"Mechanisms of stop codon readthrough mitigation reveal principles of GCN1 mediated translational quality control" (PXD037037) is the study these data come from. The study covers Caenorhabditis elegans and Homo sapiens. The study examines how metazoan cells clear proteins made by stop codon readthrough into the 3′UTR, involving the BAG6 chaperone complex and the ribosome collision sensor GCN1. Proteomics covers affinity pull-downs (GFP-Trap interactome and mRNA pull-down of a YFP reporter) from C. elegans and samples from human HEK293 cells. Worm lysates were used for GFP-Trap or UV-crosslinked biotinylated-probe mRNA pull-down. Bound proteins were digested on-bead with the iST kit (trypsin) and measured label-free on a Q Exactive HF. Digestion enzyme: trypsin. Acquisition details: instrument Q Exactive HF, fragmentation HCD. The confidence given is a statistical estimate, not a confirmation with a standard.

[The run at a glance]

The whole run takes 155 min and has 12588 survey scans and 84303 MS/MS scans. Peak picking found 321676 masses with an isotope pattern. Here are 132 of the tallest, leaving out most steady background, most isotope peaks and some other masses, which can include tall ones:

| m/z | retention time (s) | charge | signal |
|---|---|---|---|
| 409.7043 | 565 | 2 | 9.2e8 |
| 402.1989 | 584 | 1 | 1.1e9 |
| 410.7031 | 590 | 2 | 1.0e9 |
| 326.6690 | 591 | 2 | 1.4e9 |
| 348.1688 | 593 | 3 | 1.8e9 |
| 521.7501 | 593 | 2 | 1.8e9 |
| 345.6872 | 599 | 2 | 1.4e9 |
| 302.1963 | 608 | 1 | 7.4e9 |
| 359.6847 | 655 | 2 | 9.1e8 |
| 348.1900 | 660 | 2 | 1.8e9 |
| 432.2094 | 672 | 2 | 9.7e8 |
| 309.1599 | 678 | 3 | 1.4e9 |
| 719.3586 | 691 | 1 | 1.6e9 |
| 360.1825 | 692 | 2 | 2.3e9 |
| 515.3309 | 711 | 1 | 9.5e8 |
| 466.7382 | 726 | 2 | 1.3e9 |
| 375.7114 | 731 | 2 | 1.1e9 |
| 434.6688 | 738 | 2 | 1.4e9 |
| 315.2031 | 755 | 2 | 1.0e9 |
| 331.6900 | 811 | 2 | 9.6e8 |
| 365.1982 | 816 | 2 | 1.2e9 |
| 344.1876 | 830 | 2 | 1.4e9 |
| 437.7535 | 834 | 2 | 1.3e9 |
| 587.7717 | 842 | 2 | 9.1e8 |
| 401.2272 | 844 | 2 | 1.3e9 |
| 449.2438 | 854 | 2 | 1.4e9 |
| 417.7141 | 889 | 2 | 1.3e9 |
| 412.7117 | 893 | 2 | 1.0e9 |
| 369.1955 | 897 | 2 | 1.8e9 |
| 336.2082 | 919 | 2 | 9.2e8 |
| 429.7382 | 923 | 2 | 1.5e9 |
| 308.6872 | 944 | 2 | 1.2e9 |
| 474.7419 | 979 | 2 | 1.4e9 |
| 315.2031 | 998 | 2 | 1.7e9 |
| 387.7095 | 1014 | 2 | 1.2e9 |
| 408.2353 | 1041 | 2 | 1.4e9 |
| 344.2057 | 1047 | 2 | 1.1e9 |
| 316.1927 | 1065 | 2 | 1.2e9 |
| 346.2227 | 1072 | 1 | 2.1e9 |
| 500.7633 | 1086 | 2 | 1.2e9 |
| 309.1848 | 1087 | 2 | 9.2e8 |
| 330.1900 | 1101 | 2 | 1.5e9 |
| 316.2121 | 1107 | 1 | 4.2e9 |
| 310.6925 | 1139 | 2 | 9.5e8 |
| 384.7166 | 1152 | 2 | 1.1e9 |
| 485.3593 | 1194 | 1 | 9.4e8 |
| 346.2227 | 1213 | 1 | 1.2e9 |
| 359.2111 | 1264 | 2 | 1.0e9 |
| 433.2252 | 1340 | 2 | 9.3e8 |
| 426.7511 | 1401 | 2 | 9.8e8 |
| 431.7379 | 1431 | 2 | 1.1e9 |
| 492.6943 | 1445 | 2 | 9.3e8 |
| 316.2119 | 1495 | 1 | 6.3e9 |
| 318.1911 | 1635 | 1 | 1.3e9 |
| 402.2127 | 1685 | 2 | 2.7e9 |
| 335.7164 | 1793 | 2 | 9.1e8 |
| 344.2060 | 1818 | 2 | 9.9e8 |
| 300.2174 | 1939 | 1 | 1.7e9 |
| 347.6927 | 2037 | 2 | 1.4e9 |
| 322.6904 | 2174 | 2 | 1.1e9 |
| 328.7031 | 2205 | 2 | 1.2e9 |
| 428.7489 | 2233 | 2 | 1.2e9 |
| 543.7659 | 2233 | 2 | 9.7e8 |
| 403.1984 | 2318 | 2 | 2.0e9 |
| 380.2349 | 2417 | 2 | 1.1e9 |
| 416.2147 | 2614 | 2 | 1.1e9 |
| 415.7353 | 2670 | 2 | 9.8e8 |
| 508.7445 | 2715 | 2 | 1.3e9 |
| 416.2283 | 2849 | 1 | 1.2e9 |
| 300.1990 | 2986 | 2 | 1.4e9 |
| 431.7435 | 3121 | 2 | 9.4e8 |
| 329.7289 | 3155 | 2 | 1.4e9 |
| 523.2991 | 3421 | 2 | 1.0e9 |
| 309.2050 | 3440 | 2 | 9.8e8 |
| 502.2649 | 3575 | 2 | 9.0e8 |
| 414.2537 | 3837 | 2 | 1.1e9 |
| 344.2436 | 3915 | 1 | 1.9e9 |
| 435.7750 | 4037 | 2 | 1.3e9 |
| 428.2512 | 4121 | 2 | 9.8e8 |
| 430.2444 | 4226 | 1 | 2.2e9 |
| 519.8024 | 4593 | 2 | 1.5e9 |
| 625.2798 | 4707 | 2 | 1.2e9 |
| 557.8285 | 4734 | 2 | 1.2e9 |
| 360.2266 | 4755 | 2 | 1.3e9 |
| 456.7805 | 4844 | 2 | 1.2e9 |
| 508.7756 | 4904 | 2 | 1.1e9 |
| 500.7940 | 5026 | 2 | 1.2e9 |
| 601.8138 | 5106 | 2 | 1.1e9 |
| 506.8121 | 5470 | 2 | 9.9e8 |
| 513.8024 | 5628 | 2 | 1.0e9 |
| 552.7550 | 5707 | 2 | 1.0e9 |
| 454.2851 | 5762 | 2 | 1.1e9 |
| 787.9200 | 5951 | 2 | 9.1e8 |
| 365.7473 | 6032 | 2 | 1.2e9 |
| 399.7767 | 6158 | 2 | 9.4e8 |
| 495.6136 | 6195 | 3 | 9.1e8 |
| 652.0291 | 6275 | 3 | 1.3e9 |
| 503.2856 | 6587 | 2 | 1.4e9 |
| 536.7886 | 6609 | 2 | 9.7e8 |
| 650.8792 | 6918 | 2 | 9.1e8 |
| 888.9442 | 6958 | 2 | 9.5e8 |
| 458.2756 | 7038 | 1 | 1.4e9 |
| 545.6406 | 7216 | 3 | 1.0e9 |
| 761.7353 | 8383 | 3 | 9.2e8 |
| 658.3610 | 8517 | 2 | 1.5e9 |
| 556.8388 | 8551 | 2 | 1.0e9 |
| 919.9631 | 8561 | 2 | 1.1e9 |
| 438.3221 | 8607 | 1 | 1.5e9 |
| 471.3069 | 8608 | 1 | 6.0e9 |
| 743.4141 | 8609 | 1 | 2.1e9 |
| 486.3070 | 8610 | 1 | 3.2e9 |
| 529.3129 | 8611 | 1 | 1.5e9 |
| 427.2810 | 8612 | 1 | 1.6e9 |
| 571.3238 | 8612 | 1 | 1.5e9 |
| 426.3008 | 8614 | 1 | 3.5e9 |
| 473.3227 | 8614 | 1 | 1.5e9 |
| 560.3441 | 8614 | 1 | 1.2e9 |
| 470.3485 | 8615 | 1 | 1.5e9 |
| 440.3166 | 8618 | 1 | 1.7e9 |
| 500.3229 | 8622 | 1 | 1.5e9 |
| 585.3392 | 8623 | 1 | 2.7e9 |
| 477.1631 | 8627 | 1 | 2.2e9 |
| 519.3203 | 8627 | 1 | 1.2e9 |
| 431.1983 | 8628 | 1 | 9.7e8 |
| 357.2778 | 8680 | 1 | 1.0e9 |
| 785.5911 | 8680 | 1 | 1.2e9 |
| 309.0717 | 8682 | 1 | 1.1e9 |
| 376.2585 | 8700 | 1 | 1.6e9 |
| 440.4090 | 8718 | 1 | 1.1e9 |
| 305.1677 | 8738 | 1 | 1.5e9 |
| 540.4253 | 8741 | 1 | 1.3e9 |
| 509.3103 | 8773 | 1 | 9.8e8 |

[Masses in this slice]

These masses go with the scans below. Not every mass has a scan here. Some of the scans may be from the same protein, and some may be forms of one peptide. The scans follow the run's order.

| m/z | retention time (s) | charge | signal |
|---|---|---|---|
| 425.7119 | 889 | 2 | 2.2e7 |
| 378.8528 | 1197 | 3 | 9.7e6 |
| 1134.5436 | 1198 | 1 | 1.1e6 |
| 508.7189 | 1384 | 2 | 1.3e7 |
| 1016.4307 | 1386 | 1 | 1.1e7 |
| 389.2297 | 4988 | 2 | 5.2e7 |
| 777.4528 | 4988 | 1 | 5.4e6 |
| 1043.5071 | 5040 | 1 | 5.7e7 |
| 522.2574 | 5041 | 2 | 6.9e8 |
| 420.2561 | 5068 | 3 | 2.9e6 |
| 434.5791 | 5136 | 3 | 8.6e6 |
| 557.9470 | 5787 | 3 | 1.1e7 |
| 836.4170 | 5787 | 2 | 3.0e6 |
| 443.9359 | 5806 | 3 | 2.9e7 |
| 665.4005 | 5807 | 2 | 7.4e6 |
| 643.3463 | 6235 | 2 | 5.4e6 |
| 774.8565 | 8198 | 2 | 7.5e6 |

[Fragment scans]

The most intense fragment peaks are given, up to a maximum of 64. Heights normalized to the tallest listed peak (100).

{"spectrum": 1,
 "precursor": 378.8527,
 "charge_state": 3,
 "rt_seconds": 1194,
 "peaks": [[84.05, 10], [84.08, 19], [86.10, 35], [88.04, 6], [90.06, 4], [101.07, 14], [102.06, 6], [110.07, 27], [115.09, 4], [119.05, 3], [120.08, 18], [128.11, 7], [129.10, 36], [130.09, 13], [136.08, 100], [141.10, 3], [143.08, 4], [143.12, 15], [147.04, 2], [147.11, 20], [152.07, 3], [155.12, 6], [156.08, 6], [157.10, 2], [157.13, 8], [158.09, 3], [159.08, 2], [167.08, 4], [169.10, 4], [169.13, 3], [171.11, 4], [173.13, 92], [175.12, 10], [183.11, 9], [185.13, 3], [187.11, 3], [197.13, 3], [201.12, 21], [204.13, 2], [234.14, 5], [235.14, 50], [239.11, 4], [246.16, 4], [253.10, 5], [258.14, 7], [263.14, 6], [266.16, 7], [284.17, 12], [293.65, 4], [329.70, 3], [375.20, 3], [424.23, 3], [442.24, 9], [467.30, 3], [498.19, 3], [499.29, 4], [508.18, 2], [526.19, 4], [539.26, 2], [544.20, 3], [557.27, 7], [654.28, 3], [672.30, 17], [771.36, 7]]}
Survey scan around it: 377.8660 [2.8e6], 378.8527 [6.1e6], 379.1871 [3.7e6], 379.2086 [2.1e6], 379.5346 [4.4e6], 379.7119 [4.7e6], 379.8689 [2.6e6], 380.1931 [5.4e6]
ID: TVYVDDGTHK (prob. 0.99)
Protein: Tr-type G domain-containing protein (erfa-3, O45622)
Labelled peaks:
K-NH3 immonium 84.08
D immonium 88.04
H immonium 110.07
y1-H2O 129.10
y1-NH3 130.09
Y immonium 136.08
y1 147.11
GT internal 159.08
a2 173.13
b2-H2O 183.11
b2 201.12
VY-CO internal 235.14
TH internal 239.11
VY internal 263.14
y2-H2O 266.16
y2 284.17
y4-H2O 424.23
y4 442.24
y5-H2O 539.26
y5 557.27
y6-H2O 654.28
y6 672.30
y7 771.36

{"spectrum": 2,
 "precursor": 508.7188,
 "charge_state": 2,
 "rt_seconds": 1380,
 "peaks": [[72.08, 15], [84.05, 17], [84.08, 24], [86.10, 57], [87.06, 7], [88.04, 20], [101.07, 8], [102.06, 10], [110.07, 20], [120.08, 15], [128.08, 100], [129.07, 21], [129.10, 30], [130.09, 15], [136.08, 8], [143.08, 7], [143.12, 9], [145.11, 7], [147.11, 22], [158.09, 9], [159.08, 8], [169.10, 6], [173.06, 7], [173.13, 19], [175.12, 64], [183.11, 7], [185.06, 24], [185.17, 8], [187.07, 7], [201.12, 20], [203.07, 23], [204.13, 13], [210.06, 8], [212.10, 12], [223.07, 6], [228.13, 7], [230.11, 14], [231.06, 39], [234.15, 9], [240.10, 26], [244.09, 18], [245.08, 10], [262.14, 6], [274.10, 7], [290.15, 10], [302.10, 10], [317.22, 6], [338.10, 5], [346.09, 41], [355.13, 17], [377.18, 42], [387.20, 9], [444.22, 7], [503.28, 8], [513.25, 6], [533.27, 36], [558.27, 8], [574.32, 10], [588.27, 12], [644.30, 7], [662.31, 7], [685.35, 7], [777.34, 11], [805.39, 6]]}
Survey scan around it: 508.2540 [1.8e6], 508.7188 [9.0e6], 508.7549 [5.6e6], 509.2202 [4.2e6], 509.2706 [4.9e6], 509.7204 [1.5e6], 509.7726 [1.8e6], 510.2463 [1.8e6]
ID: (-17.03)-QQDEGVSDR (prob. 0.99)
Protein: Large ribosomal subunit protein eL27 (rpl-27, P91914)
Labelled peaks:
V immonium 72.08
a1 84.05
D immonium 88.04
Q immonium 101.07
E immonium 102.06
y1-NH3 158.09
y1 175.12
a2 212.10
b2-NH3 223.07
y4-NH3 2+ 230.11
b2 240.10
y2 290.15
DEG internal 302.10
b3-NH3 338.10
b3 355.13
y3 377.18
y5 533.27
y6-H2O 644.30
y6 662.31
y7 777.34

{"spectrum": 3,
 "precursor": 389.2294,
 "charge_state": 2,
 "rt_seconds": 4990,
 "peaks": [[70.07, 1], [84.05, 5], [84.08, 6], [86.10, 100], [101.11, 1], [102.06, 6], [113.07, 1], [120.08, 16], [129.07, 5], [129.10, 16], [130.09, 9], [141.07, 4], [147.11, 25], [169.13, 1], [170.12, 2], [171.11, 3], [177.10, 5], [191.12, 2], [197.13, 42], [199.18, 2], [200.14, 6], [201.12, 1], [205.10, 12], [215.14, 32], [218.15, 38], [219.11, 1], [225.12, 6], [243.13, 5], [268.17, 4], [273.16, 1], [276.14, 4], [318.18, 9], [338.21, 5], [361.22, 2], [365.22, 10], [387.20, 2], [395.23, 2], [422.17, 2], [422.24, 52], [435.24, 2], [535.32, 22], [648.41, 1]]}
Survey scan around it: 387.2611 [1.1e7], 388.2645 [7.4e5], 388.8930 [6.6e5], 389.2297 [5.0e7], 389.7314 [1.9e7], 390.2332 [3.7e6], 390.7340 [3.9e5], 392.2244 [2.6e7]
ID: ELLGFAK (prob. 0.99)
Protein: C-type lectin domain-containing protein 87 (clec-87, Q9XVS3) (or a close relative)
Labelled peaks:
E-H2O immonium 84.05
K-NH3 immonium 84.08
L/I immonium 86.10
K immonium 101.11
a1 102.06
F immonium 120.08
y1-H2O 129.10
y1-NH3 130.09
y1 147.11
LG internal 171.11
GF-CO internal 177.10
FA-CO internal 191.12
y2-H2O 200.14
y2-NH3 201.12
GF internal 205.10
a2 215.14
y2 218.15
FA internal 219.11
b2-H2O 225.12
b2 243.13
y5 2+ 268.17
GFA internal 276.14
LGF internal 318.18
b3-H2O 338.21
y3 365.22
b4-H2O 395.23
y4 422.24
y5 535.32
y6 648.41

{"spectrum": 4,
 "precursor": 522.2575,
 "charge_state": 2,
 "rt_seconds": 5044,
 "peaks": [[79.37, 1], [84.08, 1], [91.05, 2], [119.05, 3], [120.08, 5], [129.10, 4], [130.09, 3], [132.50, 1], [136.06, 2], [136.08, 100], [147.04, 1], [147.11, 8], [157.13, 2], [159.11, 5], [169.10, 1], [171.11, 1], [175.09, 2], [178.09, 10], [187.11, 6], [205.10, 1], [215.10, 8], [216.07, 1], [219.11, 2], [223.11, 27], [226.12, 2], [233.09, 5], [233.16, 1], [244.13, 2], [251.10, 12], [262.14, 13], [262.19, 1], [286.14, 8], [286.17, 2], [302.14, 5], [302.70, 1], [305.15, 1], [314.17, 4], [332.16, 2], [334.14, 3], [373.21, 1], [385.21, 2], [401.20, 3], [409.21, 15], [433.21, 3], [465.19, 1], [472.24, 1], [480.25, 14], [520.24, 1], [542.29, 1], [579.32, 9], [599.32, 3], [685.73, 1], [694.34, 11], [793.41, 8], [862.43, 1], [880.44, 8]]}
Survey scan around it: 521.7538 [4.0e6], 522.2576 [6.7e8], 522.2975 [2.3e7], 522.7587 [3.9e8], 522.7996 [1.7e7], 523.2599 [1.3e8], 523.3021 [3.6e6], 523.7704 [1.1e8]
ID: YSVDVAFDK (prob. 0.99)
Protein: Large ribosomal subunit protein eL27 (rpl-27, P91914)
Labelled peaks:
K-NH3 immonium 84.08
F immonium 120.08
y1-H2O 129.10
y1-NH3 130.09
Y immonium 136.08
y1 147.11
SV-CO internal 159.11
SV-H2O internal 169.10
VA internal 171.11
SV internal 187.11
VD internal 215.10
AF internal 219.11
a2 223.11
b2-H2O 233.09
y2-H2O 244.13
b2 251.10
y2 262.14
DVA internal 286.14
SVD internal 302.14
VDV internal 314.17
b3-H2O 332.16
AFD internal 334.14
VDVA internal 385.21
SVDV internal 401.20
y3 409.21
DVAF internal 433.21
b4 465.19
y4 480.25
y5 579.32
y6 694.34
y7 793.41
y8-H2O 862.43
y8 880.44

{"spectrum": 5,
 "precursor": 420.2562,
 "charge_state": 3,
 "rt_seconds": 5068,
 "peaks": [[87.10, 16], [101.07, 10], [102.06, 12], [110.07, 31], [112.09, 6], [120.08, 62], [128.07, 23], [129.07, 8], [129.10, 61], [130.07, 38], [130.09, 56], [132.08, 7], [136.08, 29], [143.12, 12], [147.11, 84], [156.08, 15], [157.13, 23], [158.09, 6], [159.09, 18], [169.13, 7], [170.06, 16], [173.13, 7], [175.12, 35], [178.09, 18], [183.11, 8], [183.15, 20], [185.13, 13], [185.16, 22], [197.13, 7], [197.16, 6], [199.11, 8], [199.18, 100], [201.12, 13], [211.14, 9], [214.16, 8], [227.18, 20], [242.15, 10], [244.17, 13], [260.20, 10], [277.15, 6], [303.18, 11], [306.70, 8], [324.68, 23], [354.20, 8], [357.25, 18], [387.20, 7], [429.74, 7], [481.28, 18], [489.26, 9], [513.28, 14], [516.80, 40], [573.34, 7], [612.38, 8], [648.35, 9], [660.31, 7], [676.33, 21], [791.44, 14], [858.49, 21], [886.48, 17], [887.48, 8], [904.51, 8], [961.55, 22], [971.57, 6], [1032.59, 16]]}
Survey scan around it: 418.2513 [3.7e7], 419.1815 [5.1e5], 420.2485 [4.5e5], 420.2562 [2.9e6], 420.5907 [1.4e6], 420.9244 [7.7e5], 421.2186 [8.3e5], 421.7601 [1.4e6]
ID: IIAGIDRYPLK (prob. 0.99)
Protein: Large ribosomal subunit protein eL27 (rpl-27, P91914)
Labelled peaks:
R-NH3 immonium 112.09
y1-H2O 129.10
y1-NH3 130.09
Y immonium 136.08
y1 147.11
a2 199.18
b2 227.18
IAG internal 242.15
y2 260.20
y3 357.25
y8 2+ 481.28
y9 2+ 516.80
y10 2+ 573.34
y6 791.44
y8 961.55
y9 1032.59

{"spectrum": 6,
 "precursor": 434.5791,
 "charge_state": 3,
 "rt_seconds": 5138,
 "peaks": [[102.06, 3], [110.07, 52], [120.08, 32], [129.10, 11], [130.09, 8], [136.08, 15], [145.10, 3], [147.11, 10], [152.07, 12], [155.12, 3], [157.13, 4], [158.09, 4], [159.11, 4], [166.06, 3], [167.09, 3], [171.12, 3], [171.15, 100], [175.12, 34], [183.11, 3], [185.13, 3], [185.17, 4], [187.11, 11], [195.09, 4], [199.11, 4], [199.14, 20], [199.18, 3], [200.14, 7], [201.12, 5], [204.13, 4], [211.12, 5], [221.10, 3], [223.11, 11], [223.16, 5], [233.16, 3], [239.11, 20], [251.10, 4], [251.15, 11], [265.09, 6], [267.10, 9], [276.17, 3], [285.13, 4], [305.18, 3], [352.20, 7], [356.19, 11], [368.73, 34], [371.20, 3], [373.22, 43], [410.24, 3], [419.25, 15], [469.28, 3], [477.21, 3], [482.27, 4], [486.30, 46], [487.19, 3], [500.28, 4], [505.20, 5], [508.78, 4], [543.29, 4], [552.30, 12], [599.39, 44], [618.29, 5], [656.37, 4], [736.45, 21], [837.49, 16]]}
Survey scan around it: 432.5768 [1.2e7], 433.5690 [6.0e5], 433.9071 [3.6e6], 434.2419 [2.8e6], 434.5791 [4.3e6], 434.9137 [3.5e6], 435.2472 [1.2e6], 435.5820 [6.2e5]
ID: no confident match

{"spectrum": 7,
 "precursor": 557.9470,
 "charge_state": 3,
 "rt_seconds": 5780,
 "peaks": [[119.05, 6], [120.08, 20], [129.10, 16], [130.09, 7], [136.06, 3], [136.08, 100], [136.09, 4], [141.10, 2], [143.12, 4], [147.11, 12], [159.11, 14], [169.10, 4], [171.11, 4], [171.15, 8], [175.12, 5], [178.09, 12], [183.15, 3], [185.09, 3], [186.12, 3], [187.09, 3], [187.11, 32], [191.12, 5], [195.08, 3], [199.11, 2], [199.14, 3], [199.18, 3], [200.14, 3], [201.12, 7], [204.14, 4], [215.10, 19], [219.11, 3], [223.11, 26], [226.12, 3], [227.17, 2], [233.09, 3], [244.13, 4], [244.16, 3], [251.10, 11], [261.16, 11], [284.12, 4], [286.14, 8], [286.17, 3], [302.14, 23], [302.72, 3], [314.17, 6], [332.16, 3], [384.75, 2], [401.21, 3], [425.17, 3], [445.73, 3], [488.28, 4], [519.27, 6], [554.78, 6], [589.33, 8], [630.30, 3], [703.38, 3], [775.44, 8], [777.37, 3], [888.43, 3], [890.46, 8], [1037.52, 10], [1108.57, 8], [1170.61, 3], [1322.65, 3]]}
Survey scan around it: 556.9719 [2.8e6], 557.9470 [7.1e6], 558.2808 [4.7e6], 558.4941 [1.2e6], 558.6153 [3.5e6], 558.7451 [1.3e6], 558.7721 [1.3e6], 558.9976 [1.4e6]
Against scan 4, the neutral mass is about 628.32 Da heavier. Shared peaks include that scan's b2 and y1. Moved by the same mass: scan 4's y2 to 890.46 (y7 here), y3 to 1037.52 (y8 here), y4 to 1108.57 (y9 here), y6 to 1322.65 (y11 here).
ID: YSVDVAFDK(+58.01)TNINK (prob. 0.75)
Protein: Large ribosomal subunit protein eL27 (rpl-27, P91914), if the peptide is right
Labelled peaks:
F immonium 120.08
y1-H2O 129.10
y1-NH3 130.09
Y immonium 136.08
VA-CO internal 143.12
y1 147.11
SV-CO internal 159.11
SV-H2O internal 169.10
VA internal 171.11
SV internal 187.11
AF-CO internal 191.12
VD internal 215.10
AF internal 219.11
a2 223.11
b2-H2O 233.09
y2-NH3 244.13
b2 251.10
y2 261.16
DVA internal 286.14
DK(+58.01) internal 302.14
VDV internal 314.17
b3-H2O 332.16
SVDV internal 401.21
y7 2+ 445.73
y4 488.28
y8 2+ 519.27
y9 2+ 554.78
y5 589.33
y6 775.44
y7 890.46
y8 1037.52
y9 1108.57
y11 1322.65

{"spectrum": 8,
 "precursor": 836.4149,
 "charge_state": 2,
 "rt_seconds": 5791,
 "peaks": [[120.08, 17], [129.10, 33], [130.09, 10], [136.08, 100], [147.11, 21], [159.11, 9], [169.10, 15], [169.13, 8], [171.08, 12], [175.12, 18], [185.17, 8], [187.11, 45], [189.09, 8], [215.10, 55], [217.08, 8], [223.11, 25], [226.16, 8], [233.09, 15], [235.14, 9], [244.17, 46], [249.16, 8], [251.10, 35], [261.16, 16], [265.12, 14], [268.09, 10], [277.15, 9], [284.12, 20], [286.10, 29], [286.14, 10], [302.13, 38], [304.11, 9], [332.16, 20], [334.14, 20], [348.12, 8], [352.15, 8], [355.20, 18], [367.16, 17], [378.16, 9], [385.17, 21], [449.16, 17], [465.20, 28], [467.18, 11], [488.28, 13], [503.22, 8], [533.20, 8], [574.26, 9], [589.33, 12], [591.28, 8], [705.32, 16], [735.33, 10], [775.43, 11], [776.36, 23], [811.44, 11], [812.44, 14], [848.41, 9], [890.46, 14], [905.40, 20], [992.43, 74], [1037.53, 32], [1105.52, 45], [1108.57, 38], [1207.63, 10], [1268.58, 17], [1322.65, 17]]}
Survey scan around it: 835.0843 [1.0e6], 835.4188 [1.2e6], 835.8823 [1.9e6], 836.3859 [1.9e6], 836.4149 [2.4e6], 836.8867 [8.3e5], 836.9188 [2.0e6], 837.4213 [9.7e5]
Against scan 4, the neutral mass is about 628.31 Da heavier. Recurring here: that scan's b2, b4 and y1. Moved by the same mass: scan 4's y2 to 890.46 (y7 here), y3 to 1037.53 (y8 here), y4 to 1108.57 (y9 here), y5 to 1207.63 (y10 here), y6 to 1322.65 (y11 here).
ID: YSVDVAFDK(+58.01)TNINK (prob. 0.75)
Protein: Large ribosomal subunit protein eL27 (rpl-27, P91914), if the peptide is right
Labelled peaks:
F immonium 120.08
y1-H2O 129.10
y1-NH3 130.09
Y immonium 136.08
y1 147.11
a2 223.11
b2-H2O 233.09
b2 251.10
y2 261.16
SVD-H2O internal 284.12
DVA internal 286.14
SVD internal 302.13
b3-H2O 332.16
AFD internal 334.14
b4 465.20
y4 488.28
y5 589.33
y6 775.43
y7 890.46
y8 1037.53
y9 1108.57
y10 1207.63
y11 1322.65

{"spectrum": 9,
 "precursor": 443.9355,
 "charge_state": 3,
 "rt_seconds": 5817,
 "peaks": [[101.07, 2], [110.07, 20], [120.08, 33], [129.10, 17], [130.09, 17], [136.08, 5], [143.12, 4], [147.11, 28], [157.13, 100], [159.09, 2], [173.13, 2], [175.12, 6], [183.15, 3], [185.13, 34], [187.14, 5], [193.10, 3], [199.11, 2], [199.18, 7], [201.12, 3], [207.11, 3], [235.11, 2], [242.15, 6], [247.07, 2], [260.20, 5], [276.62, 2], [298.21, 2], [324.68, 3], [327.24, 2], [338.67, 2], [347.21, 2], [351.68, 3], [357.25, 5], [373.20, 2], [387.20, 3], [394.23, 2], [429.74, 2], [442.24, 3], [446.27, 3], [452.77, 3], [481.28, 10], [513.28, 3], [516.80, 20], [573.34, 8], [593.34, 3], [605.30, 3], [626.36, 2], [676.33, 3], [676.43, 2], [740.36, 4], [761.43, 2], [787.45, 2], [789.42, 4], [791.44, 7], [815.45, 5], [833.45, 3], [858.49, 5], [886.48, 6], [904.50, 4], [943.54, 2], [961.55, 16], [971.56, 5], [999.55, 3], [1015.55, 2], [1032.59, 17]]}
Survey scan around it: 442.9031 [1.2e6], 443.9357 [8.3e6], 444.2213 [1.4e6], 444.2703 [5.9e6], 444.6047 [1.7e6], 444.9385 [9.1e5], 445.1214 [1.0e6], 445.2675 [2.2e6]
Compared with scan 5, the neutral mass is about 71.04 Da heavier. The peaks in common include that scan's y2, y3, y6, y8, y8 2+, y9, y9 2+ and y10 2+. Shifted by that mass: scan 5's b2 to 298.21 (b3 here).
ID: AIIAGIDRYPLK (prob. 0.99)
Protein: Large ribosomal subunit protein eL27 (rpl-27, P91914)
Labelled peaks:
y1-H2O 129.10
y1-NH3 130.09
Y immonium 136.08
y1 147.11
a2 157.13
b2 185.13
IAG internal 242.15
y2 260.20
b3 298.21
y3 357.25
GIDR internal 442.24
y7 2+ 452.77
y8 2+ 481.28
y9 2+ 516.80
y10 2+ 573.34
y6 791.44
y8-H2O 943.54
y8 961.55
y9-NH3 1015.55
y9 1032.59

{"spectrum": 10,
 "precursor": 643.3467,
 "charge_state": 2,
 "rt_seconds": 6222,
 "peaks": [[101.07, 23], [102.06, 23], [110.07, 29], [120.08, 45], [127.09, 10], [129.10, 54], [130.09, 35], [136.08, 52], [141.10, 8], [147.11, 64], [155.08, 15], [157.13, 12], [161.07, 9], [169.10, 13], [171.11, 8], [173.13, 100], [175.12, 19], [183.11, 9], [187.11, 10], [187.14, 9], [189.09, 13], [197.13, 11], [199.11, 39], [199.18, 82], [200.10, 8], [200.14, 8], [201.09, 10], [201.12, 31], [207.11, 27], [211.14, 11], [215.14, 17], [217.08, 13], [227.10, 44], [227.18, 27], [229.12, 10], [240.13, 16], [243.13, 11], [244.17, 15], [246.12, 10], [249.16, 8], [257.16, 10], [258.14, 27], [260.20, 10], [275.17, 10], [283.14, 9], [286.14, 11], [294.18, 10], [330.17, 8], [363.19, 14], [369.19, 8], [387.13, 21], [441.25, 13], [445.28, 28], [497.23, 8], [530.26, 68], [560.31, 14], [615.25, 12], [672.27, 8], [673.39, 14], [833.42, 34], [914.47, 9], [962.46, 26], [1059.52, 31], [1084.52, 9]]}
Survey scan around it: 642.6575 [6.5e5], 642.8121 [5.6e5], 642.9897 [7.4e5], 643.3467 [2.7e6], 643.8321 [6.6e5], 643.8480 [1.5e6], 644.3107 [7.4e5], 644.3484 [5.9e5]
ID: LLPEC(+57.02)LDGLQK (prob. 0.99)
Protein: V-type proton ATPase subunit E (vha-8, Q95X44)
Labelled peaks:
Q immonium 101.07
E immonium 102.06
y1-H2O 129.10
y1-NH3 130.09
y1 147.11
a2 199.18
b2 227.18
y2-H2O 257.16
y2-NH3 258.14
y2 275.17
LDG internal 286.14
PEC(+57.02) internal 387.13
y4 445.28
y9 2+ 530.26
y5 560.31
PEC(+57.02)LD internal 615.25
PEC(+57.02)LDG internal 672.27
y6 673.39
y7 833.42
y8 962.46
y9 1059.52

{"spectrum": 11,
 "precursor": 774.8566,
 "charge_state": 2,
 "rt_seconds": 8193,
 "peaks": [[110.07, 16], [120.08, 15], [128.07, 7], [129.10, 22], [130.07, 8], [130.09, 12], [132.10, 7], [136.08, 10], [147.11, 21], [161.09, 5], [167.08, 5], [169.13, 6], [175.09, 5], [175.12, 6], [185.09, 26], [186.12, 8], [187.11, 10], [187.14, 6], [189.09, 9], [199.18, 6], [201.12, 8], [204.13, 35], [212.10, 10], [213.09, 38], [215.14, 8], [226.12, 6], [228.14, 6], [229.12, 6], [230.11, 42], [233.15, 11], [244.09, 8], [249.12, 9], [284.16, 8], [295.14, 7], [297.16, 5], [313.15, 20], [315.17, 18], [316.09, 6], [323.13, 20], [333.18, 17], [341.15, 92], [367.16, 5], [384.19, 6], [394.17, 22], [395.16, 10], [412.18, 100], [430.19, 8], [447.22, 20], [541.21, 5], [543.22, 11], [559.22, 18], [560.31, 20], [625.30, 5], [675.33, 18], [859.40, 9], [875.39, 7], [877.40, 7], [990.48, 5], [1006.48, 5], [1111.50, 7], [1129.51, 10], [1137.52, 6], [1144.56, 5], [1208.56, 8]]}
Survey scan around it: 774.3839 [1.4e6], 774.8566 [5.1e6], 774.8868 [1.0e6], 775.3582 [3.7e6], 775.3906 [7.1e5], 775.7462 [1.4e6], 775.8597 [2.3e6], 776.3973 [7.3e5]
ID: no reliable match

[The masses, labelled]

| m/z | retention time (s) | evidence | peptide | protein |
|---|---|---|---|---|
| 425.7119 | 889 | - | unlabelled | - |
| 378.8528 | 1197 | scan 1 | TVYVDDGTHK | erfa-3 |
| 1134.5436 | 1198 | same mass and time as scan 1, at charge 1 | TVYVDDGTHK | erfa-3 |
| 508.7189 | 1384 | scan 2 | (-17.03)-QQDEGVSDR | rpl-27 |
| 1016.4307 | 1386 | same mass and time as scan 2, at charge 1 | (-17.03)-QQDEGVSDR | rpl-27 |
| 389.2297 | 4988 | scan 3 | ELLGFAK | clec-87 (or a close relative) |
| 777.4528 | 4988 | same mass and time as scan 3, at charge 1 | ELLGFAK | clec-87 (or a close relative) |
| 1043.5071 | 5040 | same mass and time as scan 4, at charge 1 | YSVDVAFDK | rpl-27 |
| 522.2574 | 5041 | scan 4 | YSVDVAFDK | rpl-27 |
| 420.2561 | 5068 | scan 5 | IIAGIDRYPLK | rpl-27 |
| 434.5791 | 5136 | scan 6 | unlabelled | - |
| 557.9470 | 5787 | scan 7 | YSVDVAFDK(+58.01)TNINK (uncertain) | rpl-27, if the peptide is right |
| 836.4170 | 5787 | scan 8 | YSVDVAFDK(+58.01)TNINK (uncertain) | rpl-27, if the peptide is right |
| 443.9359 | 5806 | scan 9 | AIIAGIDRYPLK | rpl-27 |
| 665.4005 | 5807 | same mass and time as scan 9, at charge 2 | AIIAGIDRYPLK | rpl-27 |
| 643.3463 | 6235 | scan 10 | LLPEC(+57.02)LDGLQK | vha-8 |
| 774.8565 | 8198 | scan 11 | unlabelled | - |

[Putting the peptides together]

- Scans 2, 4, 5 and 9: 4 peptides of Large ribosomal subunit protein eL27 (rpl-27, P91914). These scans cover residues 28-36, 41-52 and 85-93 of its 136 residues. Scans 7 and 8 may belong here too.